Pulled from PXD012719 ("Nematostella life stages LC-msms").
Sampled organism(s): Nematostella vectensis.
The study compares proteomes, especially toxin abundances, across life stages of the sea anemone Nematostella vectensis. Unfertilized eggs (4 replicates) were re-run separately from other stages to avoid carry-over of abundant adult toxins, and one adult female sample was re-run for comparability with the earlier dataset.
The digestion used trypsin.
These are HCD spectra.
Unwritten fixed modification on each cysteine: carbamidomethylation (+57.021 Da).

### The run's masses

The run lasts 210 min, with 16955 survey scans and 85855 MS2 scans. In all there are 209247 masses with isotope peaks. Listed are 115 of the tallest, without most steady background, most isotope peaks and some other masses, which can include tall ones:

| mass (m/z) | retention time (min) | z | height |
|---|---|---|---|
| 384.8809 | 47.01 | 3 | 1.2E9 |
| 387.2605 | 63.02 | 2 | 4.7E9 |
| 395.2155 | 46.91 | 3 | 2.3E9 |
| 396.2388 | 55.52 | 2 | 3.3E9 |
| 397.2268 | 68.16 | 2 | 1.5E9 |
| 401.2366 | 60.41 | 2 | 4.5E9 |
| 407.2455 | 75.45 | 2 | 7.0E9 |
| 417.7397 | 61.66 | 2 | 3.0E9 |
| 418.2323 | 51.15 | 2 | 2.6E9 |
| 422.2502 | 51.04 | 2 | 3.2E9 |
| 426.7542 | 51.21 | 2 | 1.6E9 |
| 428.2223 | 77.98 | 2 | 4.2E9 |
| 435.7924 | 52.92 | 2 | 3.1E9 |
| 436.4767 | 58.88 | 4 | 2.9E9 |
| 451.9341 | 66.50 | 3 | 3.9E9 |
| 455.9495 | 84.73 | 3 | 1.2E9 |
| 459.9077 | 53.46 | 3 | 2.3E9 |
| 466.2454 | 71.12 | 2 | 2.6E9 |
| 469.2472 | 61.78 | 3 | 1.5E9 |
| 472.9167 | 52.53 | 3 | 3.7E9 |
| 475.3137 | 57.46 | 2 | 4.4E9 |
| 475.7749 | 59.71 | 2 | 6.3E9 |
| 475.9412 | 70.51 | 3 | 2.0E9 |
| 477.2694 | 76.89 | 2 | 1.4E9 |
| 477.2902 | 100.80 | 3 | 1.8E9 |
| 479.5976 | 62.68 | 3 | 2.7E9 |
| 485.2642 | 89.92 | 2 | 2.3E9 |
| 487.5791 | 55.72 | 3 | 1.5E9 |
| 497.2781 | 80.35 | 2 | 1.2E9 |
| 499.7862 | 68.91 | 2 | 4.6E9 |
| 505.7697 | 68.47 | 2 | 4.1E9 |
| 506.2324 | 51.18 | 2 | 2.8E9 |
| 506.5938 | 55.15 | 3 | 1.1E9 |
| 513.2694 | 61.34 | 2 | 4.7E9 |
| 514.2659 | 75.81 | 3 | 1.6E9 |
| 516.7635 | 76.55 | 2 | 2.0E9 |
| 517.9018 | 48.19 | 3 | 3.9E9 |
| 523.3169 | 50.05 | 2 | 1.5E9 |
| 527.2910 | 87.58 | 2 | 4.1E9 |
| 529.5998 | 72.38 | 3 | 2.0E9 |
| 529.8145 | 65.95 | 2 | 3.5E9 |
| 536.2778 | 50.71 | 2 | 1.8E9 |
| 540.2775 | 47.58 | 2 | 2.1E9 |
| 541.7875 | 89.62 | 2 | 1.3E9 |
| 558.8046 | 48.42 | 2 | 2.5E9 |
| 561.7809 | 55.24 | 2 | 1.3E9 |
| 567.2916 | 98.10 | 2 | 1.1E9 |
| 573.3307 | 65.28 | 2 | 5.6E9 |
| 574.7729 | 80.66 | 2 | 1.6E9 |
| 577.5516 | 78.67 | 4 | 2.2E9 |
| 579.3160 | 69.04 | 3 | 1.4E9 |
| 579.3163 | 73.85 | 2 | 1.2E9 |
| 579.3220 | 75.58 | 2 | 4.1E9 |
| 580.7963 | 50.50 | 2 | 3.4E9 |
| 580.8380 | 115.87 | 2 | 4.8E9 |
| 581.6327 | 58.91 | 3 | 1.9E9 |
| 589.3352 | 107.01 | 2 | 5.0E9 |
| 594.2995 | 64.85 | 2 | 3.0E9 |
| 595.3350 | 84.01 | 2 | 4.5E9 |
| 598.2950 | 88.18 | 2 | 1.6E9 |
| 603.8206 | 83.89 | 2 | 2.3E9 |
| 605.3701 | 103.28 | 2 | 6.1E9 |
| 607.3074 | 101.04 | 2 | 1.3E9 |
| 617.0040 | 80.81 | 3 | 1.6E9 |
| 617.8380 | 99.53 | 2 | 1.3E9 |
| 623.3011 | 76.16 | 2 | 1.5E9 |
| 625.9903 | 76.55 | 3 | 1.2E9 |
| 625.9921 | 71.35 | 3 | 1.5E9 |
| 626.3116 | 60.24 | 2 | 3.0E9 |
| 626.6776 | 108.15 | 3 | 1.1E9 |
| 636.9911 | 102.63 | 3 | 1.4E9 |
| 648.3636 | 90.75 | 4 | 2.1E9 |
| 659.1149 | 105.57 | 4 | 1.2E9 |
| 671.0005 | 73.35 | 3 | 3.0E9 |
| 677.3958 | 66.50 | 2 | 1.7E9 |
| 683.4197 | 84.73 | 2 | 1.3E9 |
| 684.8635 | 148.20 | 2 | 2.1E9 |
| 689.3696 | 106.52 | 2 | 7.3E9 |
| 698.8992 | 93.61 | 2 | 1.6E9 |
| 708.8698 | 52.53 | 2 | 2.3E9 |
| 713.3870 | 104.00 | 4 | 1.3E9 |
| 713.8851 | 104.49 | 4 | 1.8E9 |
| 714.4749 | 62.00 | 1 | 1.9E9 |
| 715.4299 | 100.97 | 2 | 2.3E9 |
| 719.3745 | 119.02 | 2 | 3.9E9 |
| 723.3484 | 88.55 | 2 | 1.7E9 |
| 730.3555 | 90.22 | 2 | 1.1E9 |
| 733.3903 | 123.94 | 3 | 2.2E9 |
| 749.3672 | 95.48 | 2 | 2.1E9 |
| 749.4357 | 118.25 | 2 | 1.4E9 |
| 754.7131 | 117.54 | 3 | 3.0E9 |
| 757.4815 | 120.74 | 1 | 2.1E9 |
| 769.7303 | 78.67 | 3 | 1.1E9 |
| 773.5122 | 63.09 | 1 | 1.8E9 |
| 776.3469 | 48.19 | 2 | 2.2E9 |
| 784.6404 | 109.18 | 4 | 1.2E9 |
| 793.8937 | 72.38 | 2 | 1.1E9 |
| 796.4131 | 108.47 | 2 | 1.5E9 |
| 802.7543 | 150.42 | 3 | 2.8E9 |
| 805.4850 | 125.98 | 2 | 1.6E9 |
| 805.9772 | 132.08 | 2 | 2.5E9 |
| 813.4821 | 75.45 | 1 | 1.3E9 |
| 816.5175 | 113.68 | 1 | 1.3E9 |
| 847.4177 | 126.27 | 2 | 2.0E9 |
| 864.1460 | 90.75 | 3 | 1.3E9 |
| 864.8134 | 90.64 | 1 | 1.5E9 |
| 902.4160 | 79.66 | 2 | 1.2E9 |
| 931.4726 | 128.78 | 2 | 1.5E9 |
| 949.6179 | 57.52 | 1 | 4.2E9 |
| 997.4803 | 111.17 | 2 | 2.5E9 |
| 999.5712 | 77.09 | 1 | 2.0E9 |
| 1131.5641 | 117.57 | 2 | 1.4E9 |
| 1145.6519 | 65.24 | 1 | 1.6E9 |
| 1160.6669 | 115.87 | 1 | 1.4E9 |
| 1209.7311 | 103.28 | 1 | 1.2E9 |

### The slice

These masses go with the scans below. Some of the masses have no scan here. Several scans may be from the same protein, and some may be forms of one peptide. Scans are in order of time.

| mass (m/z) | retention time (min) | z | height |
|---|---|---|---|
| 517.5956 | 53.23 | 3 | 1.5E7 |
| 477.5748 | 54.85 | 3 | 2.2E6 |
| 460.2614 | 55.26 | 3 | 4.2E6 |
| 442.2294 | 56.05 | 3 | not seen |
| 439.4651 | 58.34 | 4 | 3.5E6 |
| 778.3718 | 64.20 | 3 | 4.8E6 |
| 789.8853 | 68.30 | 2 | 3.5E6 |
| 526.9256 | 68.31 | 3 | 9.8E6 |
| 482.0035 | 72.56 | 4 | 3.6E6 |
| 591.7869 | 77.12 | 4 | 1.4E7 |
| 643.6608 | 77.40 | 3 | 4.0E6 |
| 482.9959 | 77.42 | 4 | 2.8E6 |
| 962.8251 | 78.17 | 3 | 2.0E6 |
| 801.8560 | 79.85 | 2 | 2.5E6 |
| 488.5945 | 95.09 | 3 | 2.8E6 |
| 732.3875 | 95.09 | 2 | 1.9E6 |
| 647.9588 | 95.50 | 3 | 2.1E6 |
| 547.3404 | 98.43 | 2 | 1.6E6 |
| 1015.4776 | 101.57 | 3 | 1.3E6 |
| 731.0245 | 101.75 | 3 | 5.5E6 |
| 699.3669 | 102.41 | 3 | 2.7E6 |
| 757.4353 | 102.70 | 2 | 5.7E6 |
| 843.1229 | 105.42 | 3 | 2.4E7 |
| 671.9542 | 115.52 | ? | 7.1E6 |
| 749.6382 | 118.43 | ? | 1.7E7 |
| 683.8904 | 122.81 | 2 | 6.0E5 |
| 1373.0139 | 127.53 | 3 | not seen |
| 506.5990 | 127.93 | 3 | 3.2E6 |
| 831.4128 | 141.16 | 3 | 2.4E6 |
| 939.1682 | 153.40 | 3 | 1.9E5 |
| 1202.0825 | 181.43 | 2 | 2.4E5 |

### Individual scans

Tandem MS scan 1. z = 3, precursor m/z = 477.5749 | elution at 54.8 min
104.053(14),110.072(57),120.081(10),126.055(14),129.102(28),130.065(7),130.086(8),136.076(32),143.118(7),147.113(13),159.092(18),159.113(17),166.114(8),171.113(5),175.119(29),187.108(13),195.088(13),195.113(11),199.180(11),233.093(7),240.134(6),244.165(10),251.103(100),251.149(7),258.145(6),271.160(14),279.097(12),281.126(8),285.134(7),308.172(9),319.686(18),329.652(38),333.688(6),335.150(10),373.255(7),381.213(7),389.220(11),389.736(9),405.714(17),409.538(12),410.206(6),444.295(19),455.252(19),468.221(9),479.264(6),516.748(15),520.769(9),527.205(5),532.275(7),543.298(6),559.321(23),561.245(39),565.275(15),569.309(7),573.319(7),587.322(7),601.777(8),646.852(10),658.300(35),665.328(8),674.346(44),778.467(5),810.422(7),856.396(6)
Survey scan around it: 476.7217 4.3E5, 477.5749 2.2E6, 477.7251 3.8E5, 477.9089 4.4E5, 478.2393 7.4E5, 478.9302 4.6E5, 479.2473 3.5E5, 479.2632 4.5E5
Best match: VSPPPPPTPPECR [confident]
Source protein: UMOD/GP2/OIT3-like D8C domain-containing protein (NEMVEDRAFT_v1g239786, A7RPI5)
Peak assignments:
159.113  a2
175.119  y1
187.108  b2
281.126  y4^2+
329.652  y5^2+
335.150  y2
381.213  b4
389.220  int PPPP
468.221  y8-18^2+
516.748  y9-18^2+
561.245  y4
565.275  y10-18^2+
587.322  int PPPPPT
658.300  y5
856.396  y7

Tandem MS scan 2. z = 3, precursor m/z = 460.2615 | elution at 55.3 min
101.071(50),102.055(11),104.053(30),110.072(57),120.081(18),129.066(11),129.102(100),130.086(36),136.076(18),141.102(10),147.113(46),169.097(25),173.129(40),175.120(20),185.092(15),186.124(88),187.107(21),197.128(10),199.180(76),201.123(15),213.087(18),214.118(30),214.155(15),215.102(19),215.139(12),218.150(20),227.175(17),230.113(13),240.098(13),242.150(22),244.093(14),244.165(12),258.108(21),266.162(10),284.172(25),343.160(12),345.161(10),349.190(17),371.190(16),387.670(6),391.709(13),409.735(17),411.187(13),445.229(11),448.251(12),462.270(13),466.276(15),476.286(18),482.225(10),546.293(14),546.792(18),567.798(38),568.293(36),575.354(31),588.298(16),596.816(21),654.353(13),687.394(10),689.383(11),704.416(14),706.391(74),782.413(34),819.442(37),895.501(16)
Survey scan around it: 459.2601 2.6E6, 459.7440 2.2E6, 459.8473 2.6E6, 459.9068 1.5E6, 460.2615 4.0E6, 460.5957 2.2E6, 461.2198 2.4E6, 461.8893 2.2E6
Best match: IIQELGAEQIHK [confident]
Source protein: Nitric oxide synthase (NEMVEDRAFT_v1g110599, A7SA75)
Peak assignments:
101.071  Q immonium
102.055  E immonium
110.072  H immonium
129.102  y1-18
130.086  y1-17
147.113  y1
199.180  a2
227.175  b2
240.098  int GAE-18
242.150  int LGA
258.108  int GAE
266.162  y2-18
284.172  y2
371.190  int IQE
391.709  y7^2+
448.251  y8^2+
567.798  y10-18^2+
568.293  y10-17^2+
654.353  y5
782.413  y7
895.501  y8
Probably co-isolated: VDQIIMAK [z=2] - b2 215.102, y2 218.150, b3 343.160, y3 349.190, y4 462.270, y5 575.354

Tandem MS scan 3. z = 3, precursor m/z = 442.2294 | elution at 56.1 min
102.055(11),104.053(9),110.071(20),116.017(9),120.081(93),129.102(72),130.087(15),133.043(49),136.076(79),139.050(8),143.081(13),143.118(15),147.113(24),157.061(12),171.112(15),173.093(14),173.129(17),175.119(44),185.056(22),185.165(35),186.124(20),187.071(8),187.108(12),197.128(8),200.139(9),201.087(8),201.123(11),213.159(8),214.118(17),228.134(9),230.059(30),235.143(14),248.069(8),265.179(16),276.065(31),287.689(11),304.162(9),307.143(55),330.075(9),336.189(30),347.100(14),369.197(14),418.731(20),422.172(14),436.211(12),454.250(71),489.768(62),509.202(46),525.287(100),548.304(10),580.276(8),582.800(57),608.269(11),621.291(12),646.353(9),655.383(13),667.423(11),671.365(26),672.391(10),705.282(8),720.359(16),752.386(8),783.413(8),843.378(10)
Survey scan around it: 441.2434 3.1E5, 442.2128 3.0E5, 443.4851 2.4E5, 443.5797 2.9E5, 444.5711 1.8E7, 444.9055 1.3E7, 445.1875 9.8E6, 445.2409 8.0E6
Best match: VKNLFNVSDCK picked at isotope +1 [confident]
Source protein: RRM domain-containing protein (NEMVEDRAFT_v1g113484, A7SCN6)
Peak assignments:
120.081  F immonium
129.102  y1-18
130.087  y1-17
133.043  C(cam) immonium
147.113  y1
307.143  y2
422.172  y3
509.202  y4
580.276  b10-18^2+
608.269  y5
705.282  y6-17

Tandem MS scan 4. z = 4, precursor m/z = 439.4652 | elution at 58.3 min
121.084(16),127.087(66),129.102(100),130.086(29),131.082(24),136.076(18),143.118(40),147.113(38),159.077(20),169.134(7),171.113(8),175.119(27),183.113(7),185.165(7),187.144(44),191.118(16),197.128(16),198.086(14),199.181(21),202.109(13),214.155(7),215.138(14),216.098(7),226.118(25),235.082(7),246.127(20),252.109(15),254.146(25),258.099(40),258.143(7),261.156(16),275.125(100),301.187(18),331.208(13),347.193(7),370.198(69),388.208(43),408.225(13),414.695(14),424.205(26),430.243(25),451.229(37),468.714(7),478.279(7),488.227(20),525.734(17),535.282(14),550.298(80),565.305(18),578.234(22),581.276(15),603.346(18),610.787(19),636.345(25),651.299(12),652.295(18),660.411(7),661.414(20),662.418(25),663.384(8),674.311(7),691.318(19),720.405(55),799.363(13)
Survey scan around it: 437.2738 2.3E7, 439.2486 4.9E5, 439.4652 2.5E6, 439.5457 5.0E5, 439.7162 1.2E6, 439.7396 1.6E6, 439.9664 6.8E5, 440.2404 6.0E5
Best match: HHIFAVNHFEDFNK [confident]
Source protein: RRM domain-containing protein (NEMVEDRAFT_v1g113484, A7SCN6)
Peak assignments:
129.102  y1-18
130.086  y1-17
131.082  y2^2+
147.113  y1
261.156  y2
275.125  b2
370.198  b3-18
388.208  b3
408.225  y3
468.714  y7^2+
525.734  y8^2+
535.282  b4
610.787  y10^2+
652.295  y5
674.311  b11^2+
799.363  y6

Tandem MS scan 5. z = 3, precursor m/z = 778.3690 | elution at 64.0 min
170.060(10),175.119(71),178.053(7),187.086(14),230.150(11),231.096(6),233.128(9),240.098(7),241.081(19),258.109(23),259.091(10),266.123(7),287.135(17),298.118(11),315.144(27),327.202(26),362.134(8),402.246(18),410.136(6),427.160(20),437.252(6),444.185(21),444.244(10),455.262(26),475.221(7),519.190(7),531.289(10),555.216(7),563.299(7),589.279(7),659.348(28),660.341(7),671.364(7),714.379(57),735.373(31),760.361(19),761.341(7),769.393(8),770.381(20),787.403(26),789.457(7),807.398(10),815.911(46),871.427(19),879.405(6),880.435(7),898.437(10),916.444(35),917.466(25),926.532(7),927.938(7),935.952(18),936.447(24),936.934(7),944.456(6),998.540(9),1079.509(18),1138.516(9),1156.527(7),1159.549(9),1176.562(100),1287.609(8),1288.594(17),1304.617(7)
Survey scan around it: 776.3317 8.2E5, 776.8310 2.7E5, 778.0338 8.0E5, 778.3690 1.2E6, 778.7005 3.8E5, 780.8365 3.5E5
Best match: EEWQEPTKQPYEQQENLR picked at isotope +1 [confident]
Source protein: RRM domain-containing protein (NEMVEDRAFT_v1g113484, A7SCN6)
Peak assignments:
175.119  y1
230.150  int TK
231.096  a2
240.098  int QE-18
241.081  b2-18
258.109  int QE
259.091  b2
315.144  int WQ
327.202  int PTK
402.246  y3
427.160  b3-18
444.185  int EWQ
455.262  int PTKQ
531.289  y4
555.216  b4-18
659.348  y5
769.393  y6-18
770.381  y6-17
787.403  y6
807.398  y13-17^2+
815.911  y13^2+
871.427  y14-18^2+
880.435  y14^2+
898.437  y7-18
916.444  y7
935.952  y15-17^2+
936.447  y15-17^2+ iso1
944.456  y15^2+
1079.509  y8
1138.516  b9-18
1156.527  b9
1159.549  y9-17
1176.562  y9
1287.609  y10-17
1304.617  y10

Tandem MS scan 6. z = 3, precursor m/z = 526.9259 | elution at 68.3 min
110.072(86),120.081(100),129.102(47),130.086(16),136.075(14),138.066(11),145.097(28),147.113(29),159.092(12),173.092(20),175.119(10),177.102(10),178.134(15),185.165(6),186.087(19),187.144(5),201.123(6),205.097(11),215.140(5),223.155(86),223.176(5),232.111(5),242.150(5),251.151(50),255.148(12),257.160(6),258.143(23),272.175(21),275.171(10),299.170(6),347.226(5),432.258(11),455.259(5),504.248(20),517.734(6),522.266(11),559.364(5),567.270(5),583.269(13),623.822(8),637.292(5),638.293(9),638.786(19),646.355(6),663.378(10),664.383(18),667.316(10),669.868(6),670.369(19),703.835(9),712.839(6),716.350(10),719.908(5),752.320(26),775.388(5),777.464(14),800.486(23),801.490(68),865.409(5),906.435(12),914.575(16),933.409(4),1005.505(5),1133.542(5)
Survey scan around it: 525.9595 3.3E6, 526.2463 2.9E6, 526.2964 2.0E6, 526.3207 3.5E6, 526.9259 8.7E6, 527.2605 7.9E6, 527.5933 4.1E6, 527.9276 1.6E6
Best match: FGQIVTEHYPMEK [confident]
Source protein: RRM domain-containing protein (NEMVEDRAFT_v1g113484, A7SCN6)
Peak assignments:
110.072  H immonium
120.081  F immonium
129.102  y1-18
130.086  y1-17
136.075  Y immonium
147.113  y1
177.102  a2
205.097  b2
258.143  y2-18
299.170  int GQI
504.248  y4
517.734  y8^2+
567.270  y9^2+
646.355  b6
667.316  y5
716.350  y12^2+
775.388  b7
933.409  y7
1133.542  y9

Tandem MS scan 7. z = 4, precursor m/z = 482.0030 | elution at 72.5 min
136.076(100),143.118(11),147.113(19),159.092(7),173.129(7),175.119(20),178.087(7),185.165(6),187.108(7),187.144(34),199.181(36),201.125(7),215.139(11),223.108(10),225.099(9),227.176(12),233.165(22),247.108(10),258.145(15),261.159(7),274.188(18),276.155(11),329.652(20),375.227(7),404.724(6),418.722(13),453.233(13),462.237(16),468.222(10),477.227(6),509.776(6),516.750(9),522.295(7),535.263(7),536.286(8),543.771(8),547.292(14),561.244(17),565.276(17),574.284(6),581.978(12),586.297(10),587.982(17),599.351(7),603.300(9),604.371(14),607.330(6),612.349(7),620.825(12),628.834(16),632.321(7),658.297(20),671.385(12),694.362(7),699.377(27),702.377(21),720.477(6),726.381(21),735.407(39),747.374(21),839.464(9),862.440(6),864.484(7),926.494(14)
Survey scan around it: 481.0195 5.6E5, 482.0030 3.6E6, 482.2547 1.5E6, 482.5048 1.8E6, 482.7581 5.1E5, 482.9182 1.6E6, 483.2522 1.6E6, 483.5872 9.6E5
Best match: YSARPSSIHSIGFFVEK [confident]
Source protein: 2-hydroxyacyl-CoA lyase 1 (NEMVEDRAFT_v1g170004, A7SFE8)
Peak assignments:
136.076  Y immonium
147.113  y1
223.108  a2
258.145  y2-18
276.155  y2
375.227  y3
522.295  y4
535.263  b10-17^2+
543.771  b10^2+
587.982  y16^3+
726.381  y6
839.464  y7
862.440  b8
926.494  y8

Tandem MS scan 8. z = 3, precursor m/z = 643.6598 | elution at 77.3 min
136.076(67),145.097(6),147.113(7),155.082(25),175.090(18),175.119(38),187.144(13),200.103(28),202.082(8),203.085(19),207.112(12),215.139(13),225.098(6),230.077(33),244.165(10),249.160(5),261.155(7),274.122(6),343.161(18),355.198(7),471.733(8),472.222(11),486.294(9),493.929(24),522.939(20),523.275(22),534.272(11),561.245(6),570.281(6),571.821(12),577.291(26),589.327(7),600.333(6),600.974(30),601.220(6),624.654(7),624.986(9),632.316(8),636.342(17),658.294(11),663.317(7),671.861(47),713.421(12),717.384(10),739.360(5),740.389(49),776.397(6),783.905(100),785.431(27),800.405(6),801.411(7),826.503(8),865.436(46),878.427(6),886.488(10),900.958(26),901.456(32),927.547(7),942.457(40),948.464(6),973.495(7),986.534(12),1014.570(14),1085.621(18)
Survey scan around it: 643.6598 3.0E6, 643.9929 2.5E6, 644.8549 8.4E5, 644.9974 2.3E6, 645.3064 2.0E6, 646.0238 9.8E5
Best match: GAAYSHAERPLLEMIDR [confident]
Source protein: 2-hydroxyacyl-CoA lyase 1 (NEMVEDRAFT_v1g170004, A7SFE8)
Peak assignments:
136.076  Y immonium
175.119  y1
200.103  b3
225.098  int SH
472.222  b9^2+
534.272  y4
571.821  y9^2+
577.291  b11^2+
600.974  y15^3+
624.654  y16^3+
624.986  y16^3+ iso1
636.342  y10^2+
658.294  b7
663.317  y5
671.861  y11^2+
740.389  y12^2+
776.397  y6
783.905  y13^2+
865.436  y14^2+
900.958  y15^2+
901.456  y15^2+ iso1
986.534  y8

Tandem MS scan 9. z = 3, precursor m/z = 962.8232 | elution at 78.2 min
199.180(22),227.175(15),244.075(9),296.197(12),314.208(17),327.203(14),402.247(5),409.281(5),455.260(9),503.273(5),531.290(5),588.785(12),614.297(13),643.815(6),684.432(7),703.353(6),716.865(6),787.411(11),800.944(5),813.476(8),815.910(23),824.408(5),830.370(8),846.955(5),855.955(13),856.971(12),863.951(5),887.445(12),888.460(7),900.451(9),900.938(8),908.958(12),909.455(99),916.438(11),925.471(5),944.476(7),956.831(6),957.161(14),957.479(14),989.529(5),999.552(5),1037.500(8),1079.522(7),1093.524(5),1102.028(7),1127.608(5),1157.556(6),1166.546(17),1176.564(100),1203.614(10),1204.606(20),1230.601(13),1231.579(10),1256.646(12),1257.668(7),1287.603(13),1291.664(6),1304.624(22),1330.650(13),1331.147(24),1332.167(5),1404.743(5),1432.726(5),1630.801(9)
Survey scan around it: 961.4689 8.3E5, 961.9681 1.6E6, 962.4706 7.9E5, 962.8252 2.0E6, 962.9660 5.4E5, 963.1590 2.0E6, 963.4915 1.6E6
Best match: LLSLKEEWQEPTKQPYEQQENLR [confident]
Source protein: RRM domain-containing protein (NEMVEDRAFT_v1g113484, A7SCN6)
Peak assignments:
199.180  a2
227.175  b2
296.197  b3-18
314.208  b3
327.203  int PTK
402.247  y3
409.281  b4-18
455.260  int PTKQ
531.290  y4
588.785  y9^2+
643.815  y10-18^2+
684.432  b6
716.865  y11^2+
787.411  y6
813.476  b7
815.910  y13^2+
846.955  b14-18^2+
855.955  b14^2+
916.438  y7
944.476  y15^2+
956.831  prec-18^3+
957.161  prec-17^3+
999.552  b8
1037.500  y16^2+
1079.522  y8
1093.524  y17-17^2+
1102.028  y17^2+
1127.608  b9
1157.556  y18-18^2+
1166.546  y18^2+
1176.564  y9
1230.601  y19^2+
1256.646  b10
1287.603  y10-17
1304.624  y10
1330.650  y21^2+
1331.147  y21^2+ iso1
1432.726  y11
1630.801  y13

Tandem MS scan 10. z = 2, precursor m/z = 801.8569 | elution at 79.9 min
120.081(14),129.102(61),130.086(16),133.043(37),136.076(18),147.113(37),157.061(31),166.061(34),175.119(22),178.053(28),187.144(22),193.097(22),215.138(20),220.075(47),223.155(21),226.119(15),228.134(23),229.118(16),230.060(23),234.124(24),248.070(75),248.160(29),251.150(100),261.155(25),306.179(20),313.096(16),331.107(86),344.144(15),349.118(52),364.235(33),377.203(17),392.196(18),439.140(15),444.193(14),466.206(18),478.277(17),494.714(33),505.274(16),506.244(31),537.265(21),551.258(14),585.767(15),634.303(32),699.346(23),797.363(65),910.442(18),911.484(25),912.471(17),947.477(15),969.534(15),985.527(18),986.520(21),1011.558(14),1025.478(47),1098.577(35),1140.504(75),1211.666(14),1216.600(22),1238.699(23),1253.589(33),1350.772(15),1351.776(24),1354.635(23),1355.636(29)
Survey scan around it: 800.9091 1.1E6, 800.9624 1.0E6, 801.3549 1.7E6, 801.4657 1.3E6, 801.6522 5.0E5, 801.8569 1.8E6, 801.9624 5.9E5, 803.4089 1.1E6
Best match: CSTLDDIYQEETK picked at isotope +1 [confident]
Source protein: Nitric oxide synthase (NEMVEDRAFT_v1g110599, A7SA75)
Peak assignments:
129.102  y1-18
130.086  y1-17
133.043  a1
136.076  Y immonium
147.113  y1
187.144  int TL-28
215.138  int TL
220.075  a2
229.118  int LD
230.060  b2-18
248.070  b2
248.160  y2
331.107  b3-18
344.144  int LDD
349.118  b3
377.203  y3
444.193  b4-18
506.244  y4
634.303  y5
797.363  y6
910.442  y7
1025.478  y8
1140.504  y9
1253.589  y10
1354.635  y11
1355.636  y11 iso1

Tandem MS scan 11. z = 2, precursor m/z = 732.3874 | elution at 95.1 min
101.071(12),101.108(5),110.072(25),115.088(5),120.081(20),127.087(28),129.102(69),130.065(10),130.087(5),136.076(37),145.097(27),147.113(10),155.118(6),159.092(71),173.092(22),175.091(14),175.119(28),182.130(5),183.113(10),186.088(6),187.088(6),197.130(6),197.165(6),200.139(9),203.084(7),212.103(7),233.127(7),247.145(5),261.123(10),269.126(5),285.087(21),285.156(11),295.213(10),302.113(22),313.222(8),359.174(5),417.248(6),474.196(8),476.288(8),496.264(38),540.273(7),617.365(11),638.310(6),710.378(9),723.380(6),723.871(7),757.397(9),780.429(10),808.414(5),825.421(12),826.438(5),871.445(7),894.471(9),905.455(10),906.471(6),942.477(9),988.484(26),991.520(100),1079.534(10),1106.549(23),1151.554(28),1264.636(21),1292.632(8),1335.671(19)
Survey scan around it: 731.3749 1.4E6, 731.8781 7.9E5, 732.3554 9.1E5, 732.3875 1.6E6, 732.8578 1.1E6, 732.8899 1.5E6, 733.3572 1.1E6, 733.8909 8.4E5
Best match: KALYYNFELFR [confident]
Source protein: RRM domain-containing protein (NEMVEDRAFT_v1g113484, A7SCN6)
Peak assignments:
101.108  a1
120.081  F immonium
136.076  Y immonium
175.119  y1
182.130  b2-18
183.113  b2-17
200.139  b2
295.213  b3-18
313.222  b3
476.288  b4
723.380  prec-18^2+
723.871  prec-17^2+
825.421  y6
988.484  y7
1151.554  y8
1264.636  y9
1335.671  y10

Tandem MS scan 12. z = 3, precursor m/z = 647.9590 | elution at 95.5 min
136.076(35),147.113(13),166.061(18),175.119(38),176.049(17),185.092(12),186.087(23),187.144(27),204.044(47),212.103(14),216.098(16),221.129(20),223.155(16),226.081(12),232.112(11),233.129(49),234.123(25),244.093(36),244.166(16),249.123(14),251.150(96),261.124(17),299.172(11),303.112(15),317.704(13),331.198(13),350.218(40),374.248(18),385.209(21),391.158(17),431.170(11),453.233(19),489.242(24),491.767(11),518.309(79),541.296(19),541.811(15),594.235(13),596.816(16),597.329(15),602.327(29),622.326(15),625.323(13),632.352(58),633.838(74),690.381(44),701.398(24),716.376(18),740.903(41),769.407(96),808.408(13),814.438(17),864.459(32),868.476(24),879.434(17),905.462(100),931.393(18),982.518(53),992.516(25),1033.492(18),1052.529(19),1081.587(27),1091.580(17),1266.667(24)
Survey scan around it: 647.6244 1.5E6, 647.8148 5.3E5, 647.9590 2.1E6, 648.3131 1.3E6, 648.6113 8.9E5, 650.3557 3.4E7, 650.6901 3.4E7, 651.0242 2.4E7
Best match: ERDNWTEMYAQWSPK picked at isotope +1 [leaning]
Source protein: RRM domain-containing protein (NEMVEDRAFT_v1g113484, A7SCN6), if the peptide is right
Peak assignments:
136.076  Y immonium
147.113  y1
244.166  y2
331.198  y3
716.376  y6
879.434  y7
931.393  b7

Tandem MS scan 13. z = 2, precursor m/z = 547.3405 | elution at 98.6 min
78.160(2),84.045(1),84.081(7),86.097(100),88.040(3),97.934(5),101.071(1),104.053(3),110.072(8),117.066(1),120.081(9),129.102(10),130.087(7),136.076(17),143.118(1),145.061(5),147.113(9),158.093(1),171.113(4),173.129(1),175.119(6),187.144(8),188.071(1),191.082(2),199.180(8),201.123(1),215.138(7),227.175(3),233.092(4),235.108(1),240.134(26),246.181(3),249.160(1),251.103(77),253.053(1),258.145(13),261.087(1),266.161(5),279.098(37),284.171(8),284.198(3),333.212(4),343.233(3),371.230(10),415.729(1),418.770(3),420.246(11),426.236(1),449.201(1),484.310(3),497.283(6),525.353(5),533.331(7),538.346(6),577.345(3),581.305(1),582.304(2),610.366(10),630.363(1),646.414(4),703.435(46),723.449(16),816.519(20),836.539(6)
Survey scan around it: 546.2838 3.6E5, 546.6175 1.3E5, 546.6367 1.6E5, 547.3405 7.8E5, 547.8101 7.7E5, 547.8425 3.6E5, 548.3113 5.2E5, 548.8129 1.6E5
Best match: LGVTPTLKHK [tentative]
Source protein: G8 domain-containing protein (NEMVEDRAFT_v1g40040, A7SPV0), if the peptide is right
Peak assignments:
84.081  K-17 immonium
86.097  L/I immonium
110.072  H immonium
129.102  y1-18
130.087  y1-17
143.118  a2
147.113  y1
171.113  b2
240.134  int GVT-18
258.145  int GVT
266.161  y2-18
284.171  y2
343.233  a4
371.230  b4
525.353  y4
577.345  int PTLKH
723.449  y6

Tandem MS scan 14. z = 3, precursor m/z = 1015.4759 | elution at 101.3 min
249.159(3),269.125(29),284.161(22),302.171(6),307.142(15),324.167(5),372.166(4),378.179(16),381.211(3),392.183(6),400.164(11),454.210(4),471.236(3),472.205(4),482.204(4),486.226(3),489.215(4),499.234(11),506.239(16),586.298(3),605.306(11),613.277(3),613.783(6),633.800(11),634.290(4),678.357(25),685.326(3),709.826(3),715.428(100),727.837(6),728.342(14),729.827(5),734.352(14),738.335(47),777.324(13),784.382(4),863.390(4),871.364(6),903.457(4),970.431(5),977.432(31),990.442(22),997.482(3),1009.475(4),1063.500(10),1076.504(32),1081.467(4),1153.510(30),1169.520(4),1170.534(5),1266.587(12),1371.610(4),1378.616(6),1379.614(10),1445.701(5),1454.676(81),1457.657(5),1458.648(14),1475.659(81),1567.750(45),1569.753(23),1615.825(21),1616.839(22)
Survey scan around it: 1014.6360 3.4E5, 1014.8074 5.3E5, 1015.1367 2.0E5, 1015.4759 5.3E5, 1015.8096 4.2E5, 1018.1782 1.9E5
Best match: TSIYGRPGACYLDIPGNMVNEEVQACK picked at isotope +2 [confident]
Source protein: 2-hydroxyacyl-CoA lyase 1 (NEMVEDRAFT_v1g170004, A7SFE8)
Peak assignments:
269.125  int PGN
284.161  b3-18
302.171  b3
307.142  y2
378.179  y3
392.183  int YLD
400.164  int PGNM
472.205  int VNEE
489.215  y8^2+
499.234  int PGNMV
506.239  y4
605.306  y5
613.277  int PGNMVN
613.783  b11^2+
678.357  b6
727.837  b13^2+
728.342  b13^2+ iso1
729.827  y13-17^2+
734.352  y6
738.335  y13^2+
784.382  b14^2+
863.390  y7
903.457  b9
977.432  y8
1063.500  b10
1076.504  y9
1378.616  y12
1379.614  y12 iso1
1454.676  b13
1457.657  y13-18
1458.648  y13-17
1475.659  y13
1567.750  b14

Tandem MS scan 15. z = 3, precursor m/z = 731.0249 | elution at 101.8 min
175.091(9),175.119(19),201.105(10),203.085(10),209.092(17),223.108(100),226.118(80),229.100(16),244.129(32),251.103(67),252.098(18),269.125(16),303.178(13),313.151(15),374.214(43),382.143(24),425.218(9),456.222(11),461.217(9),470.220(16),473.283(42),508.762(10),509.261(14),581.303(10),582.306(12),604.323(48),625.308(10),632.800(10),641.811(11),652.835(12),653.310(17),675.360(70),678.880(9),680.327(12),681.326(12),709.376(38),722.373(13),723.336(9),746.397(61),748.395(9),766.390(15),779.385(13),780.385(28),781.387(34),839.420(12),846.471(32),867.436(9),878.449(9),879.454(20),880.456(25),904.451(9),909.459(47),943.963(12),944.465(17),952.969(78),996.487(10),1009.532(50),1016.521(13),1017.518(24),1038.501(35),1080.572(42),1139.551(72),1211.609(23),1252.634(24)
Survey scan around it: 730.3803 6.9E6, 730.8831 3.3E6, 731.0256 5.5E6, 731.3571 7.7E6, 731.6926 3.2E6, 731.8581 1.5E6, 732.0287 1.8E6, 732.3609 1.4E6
Best match: unidentified

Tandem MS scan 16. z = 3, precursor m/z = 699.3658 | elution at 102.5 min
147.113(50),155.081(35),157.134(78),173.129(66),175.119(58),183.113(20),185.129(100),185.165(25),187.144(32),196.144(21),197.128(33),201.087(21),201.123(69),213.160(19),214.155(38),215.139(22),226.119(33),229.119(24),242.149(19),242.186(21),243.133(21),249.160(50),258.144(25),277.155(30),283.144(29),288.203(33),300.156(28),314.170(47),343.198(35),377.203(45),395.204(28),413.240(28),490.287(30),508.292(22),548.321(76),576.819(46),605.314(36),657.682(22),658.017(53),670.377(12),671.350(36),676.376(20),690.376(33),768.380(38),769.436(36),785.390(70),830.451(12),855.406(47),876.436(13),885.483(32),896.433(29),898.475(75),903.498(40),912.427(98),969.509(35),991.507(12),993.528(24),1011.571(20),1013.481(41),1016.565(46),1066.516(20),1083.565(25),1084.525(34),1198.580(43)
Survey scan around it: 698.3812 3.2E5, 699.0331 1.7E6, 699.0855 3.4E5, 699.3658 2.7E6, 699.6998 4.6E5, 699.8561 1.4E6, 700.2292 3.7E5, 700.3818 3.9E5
Best match: LAEVLKDIEATGSYDLTEK picked at isotope +1 [confident]
Source protein: Nitric oxide synthase (NEMVEDRAFT_v1g110599, A7SA75)
Peak assignments:
147.113  y1
157.134  a2
185.129  b2
258.144  y2-18
300.156  int AEV
314.170  b3
377.203  y3
413.240  b4
490.287  y4
605.314  y5
768.380  y6
769.436  b7
785.390  y14^2+
855.406  y7
912.427  y8
991.507  y18^2+
1011.571  b9
1013.481  y9
1066.516  y10-18
1084.525  y10

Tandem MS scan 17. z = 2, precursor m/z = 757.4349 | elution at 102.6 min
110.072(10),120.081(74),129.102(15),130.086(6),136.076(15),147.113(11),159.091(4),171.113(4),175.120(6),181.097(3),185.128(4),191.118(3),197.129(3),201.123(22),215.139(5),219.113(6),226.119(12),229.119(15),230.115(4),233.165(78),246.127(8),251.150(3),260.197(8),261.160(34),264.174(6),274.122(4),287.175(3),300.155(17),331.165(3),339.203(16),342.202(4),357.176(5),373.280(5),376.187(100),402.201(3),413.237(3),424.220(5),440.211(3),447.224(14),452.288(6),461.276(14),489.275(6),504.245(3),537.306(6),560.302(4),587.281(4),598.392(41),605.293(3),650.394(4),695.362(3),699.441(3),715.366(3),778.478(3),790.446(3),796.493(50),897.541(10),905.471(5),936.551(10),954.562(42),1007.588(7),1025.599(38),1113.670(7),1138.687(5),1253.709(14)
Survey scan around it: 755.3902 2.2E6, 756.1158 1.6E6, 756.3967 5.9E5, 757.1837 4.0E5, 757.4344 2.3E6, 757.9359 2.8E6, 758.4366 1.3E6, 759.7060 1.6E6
Best match: FIDIAGTPTPQILK [confident]
Source protein: Nitric oxide synthase (NEMVEDRAFT_v1g110599, A7SA75)
Peak assignments:
120.081  F immonium
129.102  y1-18
130.086  y1-17
147.113  y1
185.128  int IA
201.123  int ID-28
226.119  int PQ
229.119  int ID
230.115  int AGT
233.165  a2
260.197  y2
261.160  b2
300.155  int DIA
339.203  int PQI
342.202  int IDI
357.176  int DIAG
373.280  y3
376.187  b3
413.237  int IDIA
424.220  int PTPQ
452.288  int PQIL
461.276  a4
489.275  b4
537.306  int PTPQI
598.392  y5
699.441  y6
778.478  y7-18
796.493  y7
897.541  y8
936.551  y9-18
954.562  y9
1007.588  y10-18
1025.599  y10
1138.687  y11
1253.709  y12

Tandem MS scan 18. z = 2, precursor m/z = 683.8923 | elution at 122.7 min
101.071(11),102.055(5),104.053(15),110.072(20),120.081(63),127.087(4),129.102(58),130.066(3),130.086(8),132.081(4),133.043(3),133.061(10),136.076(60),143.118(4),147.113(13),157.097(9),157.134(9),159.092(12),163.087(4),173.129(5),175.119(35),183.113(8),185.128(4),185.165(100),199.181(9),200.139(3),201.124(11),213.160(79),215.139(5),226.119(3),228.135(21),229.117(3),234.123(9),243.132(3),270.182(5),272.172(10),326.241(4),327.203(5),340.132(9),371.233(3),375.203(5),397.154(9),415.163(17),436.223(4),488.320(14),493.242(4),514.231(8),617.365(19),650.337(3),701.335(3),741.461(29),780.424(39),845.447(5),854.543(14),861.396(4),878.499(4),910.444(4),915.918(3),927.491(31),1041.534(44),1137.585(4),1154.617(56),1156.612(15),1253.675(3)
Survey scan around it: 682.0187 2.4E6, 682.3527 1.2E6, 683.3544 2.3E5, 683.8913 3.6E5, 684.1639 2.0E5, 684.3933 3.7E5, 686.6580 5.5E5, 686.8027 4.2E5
Best match: IVLNFYESLLR [confident]
Source protein: Ubiquitin-like protease family profile domain-containing protein (NEMVEDRAFT_v1g238848, A7RK02)
Peak assignments:
102.055  E immonium
120.081  F immonium
136.076  Y immonium
173.129  int SL-28
175.119  y1
183.113  int SL-18
185.165  a2
200.139  int LN-28
201.124  int SL
213.160  b2
228.135  int LN
326.241  b3
327.203  int VLN
375.203  int LNF
488.320  y4
617.365  y5
780.424  y6
927.491  y7
1041.534  y8
1137.585  y9-17
1154.617  y9
1253.675  y10

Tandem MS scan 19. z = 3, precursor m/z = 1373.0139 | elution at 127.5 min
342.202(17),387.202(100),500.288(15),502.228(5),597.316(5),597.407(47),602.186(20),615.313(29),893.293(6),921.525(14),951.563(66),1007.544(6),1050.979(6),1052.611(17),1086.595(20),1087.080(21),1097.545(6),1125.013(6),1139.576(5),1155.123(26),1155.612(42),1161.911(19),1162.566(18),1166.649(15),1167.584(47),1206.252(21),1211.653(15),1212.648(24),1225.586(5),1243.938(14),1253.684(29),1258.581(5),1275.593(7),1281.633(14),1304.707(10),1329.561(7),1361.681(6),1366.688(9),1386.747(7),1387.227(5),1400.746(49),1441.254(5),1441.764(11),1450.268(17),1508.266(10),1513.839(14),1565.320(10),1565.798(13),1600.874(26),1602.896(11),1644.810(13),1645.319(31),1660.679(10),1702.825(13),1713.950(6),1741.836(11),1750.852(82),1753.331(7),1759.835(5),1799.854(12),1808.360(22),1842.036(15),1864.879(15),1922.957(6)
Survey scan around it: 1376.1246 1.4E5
Best match: SWLLDPDCNDQYSVIHSAGDKLSIFSNTPQEPILVR picked at isotope +2 [confident]
Source protein: RRM domain-containing protein (NEMVEDRAFT_v1g113484, A7SCN6)
Peak assignments:
342.202  int LLD
387.202  b3
500.288  b4
597.407  y5
602.186  int PDCND
615.313  b5
921.525  y16^2+
951.563  y8
1007.544  y18^2+
1052.611  y9
1086.595  y20^2+
1155.123  y21^2+
1166.649  y10
1211.653  y22^2+
1253.684  y11
1304.707  y24^2+
1366.688  prec-17^3+
1400.746  y12
1441.254  y26-18^2+
1441.764  y26-17^2+
1450.268  y26^2+
1513.839  y13
1600.874  y14
1644.810  y29^2+
1645.319  y29^2+ iso1
1713.950  y15
1741.836  y31-18^2+
1750.852  y31^2+
1759.835  b31^2+
1808.360  b32^2+
1842.036  y16
1864.879  b33^2+

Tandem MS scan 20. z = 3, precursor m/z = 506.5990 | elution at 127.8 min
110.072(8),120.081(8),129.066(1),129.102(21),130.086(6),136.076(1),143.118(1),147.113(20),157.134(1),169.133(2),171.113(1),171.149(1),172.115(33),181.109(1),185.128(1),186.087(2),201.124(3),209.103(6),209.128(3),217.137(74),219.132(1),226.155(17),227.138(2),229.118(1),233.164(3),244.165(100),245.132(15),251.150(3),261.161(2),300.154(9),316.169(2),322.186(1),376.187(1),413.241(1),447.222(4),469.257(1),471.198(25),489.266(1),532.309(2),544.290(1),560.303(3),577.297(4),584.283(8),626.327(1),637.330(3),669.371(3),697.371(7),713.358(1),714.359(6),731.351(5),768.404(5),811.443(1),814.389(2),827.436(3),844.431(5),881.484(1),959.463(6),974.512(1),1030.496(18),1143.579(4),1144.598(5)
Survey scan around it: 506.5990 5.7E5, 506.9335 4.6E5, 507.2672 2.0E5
Best match: MLADLFLHAFDPK [confident]
Source protein: Nitric oxide synthase (NEMVEDRAFT_v1g110599, A7SA75)
Peak assignments:
110.072  H immonium
120.081  F immonium
129.102  y1-18
130.086  y1-17
147.113  y1
157.134  int LA-28
181.109  int HA-28
185.128  int LA
201.124  int DL-28
209.103  int HA
217.137  a2
226.155  y2-18
227.138  y2-17
229.118  int DL
233.164  int LF-28
244.165  y2
245.132  b2
251.150  int LH
261.161  int LF
300.154  int LAD
316.169  b3
322.186  int LHA
376.187  int DLF
413.241  int LADL
447.222  int ADLF
469.257  int FLHA
471.198  int HAFD
577.297  y5
637.330  y11^2+
714.359  y6
827.436  y7
974.512  y8

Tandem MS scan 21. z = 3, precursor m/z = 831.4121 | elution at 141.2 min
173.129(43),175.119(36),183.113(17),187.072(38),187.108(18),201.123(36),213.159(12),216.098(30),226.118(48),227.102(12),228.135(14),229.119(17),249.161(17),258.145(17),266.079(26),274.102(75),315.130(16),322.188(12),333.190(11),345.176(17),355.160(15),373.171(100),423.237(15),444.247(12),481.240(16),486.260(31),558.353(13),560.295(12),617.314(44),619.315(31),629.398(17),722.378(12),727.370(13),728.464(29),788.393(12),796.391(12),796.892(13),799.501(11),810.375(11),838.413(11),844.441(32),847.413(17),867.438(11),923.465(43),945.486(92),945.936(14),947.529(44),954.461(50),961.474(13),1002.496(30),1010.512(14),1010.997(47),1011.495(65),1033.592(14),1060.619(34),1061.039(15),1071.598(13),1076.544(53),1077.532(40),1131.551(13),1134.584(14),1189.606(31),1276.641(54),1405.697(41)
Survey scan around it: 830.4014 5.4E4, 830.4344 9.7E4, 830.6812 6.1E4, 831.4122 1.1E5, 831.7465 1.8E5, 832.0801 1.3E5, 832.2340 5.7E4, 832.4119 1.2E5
Best match: VSGEVLSQTWESLMTNLGHTFR [confident]
Source protein: Cell division cycle protein 16 homolog (NEMVEDRAFT_v1g181564, A7RT01)
Peak assignments:
173.129  int LS-28
175.119  y1
183.113  int LS-18
187.072  int GE
187.108  b2
201.123  int LS
213.159  int VL
216.098  int SQ
226.118  b3-18
228.135  int NL
229.119  int EV
274.102  int SGE
322.188  y2
345.176  a4
355.160  b4-18
373.171  b4
423.237  y3
560.295  y4
617.314  y5
796.391  y13^2+
796.892  y13^2+ iso1
838.413  y14-17^2+
844.441  y7
945.486  y8
945.936  y16-17^2+
954.461  y16^2+
1002.496  y17-17^2+
1010.997  y17^2+
1011.495  y17^2+ iso1
1076.544  y9
1077.532  b20-17^2+
1189.606  y10
1276.641  y11
1405.697  y12

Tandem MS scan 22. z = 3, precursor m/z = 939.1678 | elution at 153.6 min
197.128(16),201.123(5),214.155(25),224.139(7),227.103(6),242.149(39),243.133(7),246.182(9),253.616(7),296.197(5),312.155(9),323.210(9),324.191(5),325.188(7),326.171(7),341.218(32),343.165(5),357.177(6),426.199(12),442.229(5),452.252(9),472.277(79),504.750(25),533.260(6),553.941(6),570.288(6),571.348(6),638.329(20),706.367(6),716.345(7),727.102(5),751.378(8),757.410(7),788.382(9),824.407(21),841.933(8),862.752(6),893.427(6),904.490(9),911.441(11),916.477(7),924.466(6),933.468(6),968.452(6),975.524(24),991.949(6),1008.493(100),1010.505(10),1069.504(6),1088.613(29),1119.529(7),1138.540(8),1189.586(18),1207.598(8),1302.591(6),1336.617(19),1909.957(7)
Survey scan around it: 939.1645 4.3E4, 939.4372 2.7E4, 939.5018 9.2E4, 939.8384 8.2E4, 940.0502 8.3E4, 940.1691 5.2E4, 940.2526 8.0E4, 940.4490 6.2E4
Best match: IQGVKDFQWSPVDNIIAFWVPEVK [fairly confident]
Source protein: RRM domain-containing protein (NEMVEDRAFT_v1g113484, A7SCN6)
Peak assignments:
214.155  a2
224.139  b2-18
242.149  b2
246.182  y2
312.155  int PVD
326.171  int VPE
341.218  int NII
426.199  int PVDN
442.229  int VDNI
472.277  y4
571.348  y5
757.410  y6
904.490  y7
916.477  b8
975.524  y8
1088.613  y9
1189.586  b10

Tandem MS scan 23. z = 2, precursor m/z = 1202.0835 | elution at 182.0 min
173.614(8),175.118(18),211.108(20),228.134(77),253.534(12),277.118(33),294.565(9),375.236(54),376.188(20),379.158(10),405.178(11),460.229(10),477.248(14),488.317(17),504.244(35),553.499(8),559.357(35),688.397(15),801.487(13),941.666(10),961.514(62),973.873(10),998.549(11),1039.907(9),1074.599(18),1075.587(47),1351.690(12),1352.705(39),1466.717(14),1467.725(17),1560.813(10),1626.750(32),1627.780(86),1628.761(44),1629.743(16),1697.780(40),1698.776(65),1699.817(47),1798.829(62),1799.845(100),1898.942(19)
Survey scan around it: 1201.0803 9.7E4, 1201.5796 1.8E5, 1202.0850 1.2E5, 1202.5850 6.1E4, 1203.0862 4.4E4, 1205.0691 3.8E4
Best match: not identified

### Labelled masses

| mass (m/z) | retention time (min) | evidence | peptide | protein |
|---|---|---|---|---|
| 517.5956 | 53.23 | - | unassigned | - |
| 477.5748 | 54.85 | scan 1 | VSPPPPPTPPECR | UMOD/GP2/OIT3-like D8C domain-containing protein (A7RPI5) |
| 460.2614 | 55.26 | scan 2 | IIQELGAEQIHK | Nitric oxide synthase (A7SA75) |
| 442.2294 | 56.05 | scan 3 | VKNLFNVSDCK picked at isotope +1 | RRM domain-containing protein (A7SCN6) |
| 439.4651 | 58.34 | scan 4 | HHIFAVNHFEDFNK | RRM domain-containing protein (A7SCN6) |
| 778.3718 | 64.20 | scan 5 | EEWQEPTKQPYEQQENLR picked at isotope +1 | RRM domain-containing protein (A7SCN6) |
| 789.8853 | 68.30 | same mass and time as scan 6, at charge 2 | FGQIVTEHYPMEK | RRM domain-containing protein (A7SCN6) |
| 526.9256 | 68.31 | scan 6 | FGQIVTEHYPMEK | RRM domain-containing protein (A7SCN6) |
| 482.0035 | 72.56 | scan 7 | YSARPSSIHSIGFFVEK | 2-hydroxyacyl-CoA lyase 1 (A7SFE8) |
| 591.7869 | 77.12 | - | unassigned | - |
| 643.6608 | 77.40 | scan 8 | GAAYSHAERPLLEMIDR | 2-hydroxyacyl-CoA lyase 1 (A7SFE8) |
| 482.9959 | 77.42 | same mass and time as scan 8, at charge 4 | GAAYSHAERPLLEMIDR | 2-hydroxyacyl-CoA lyase 1 (A7SFE8) |
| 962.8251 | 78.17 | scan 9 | LLSLKEEWQEPTKQPYEQQENLR | RRM domain-containing protein (A7SCN6) |
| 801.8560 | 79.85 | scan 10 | CSTLDDIYQEETK picked at isotope +1 | Nitric oxide synthase (A7SA75) |
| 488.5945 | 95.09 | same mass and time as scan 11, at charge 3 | KALYYNFELFR | RRM domain-containing protein (A7SCN6) |
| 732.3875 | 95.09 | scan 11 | KALYYNFELFR | RRM domain-containing protein (A7SCN6) |
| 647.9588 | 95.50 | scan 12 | ERDNWTEMYAQWSPK picked at isotope +1 (uncertain) | RRM domain-containing protein (A7SCN6), if the peptide is right |
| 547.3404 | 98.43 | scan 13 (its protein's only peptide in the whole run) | LGVTPTLKHK (uncertain) | G8 domain-containing protein (A7SPV0), if the peptide is right (rests on one peptide) |
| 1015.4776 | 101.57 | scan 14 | TSIYGRPGACYLDIPGNMVNEEVQACK picked at isotope +2 | 2-hydroxyacyl-CoA lyase 1 (A7SFE8) |
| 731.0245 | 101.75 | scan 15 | unassigned | - |
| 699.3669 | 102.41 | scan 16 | LAEVLKDIEATGSYDLTEK picked at isotope +1 | Nitric oxide synthase (A7SA75) |
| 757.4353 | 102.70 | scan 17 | FIDIAGTPTPQILK | Nitric oxide synthase (A7SA75) |
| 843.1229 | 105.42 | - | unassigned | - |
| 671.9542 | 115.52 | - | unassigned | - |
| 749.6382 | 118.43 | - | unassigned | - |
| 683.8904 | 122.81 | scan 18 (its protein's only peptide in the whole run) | IVLNFYESLLR | Ubiquitin-like protease family profile domain-containing protein (A7RK02) (rests on one peptide) |
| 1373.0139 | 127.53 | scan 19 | SWLLDPDCNDQYSVIHSAGDKLSIFSNTPQEPILVR picked at isotope +2 | RRM domain-containing protein (A7SCN6) |
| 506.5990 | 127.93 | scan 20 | MLADLFLHAFDPK | Nitric oxide synthase (A7SA75) |
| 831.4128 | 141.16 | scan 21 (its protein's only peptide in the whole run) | VSGEVLSQTWESLMTNLGHTFR | Cell division cycle protein 16 homolog (A7RT01) (rests on one peptide) |
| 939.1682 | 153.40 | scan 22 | IQGVKDFQWSPVDNIIAFWVPEVK | RRM domain-containing protein (A7SCN6) |
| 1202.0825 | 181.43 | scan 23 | unassigned | - |

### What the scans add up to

- Scans 2, 10, 16, 17 and 20: 5 peptides of Nitric oxide synthase (NEMVEDRAFT_v1g110599, A7SA75). These scans cover residues 110-128, 500-512, 588-599, 787-800 and 987-999 of its 1118 residues.
- Scans 3, 4, 5, 6, 9, 11, 19 and 22: 8 peptides of RRM domain-containing protein (NEMVEDRAFT_v1g113484, A7SCN6). These scans cover residues 48-60, 92-164, 298-321, 340-350 and 372-382 of its 647 residues. Scan 12 may belong here too.
- Scans 7, 8 and 14: 3 peptides of 2-hydroxyacyl-CoA lyase 1 (NEMVEDRAFT_v1g170004, A7SFE8). These scans cover residues 132-148, 152-178 and 218-234 of its 580 residues.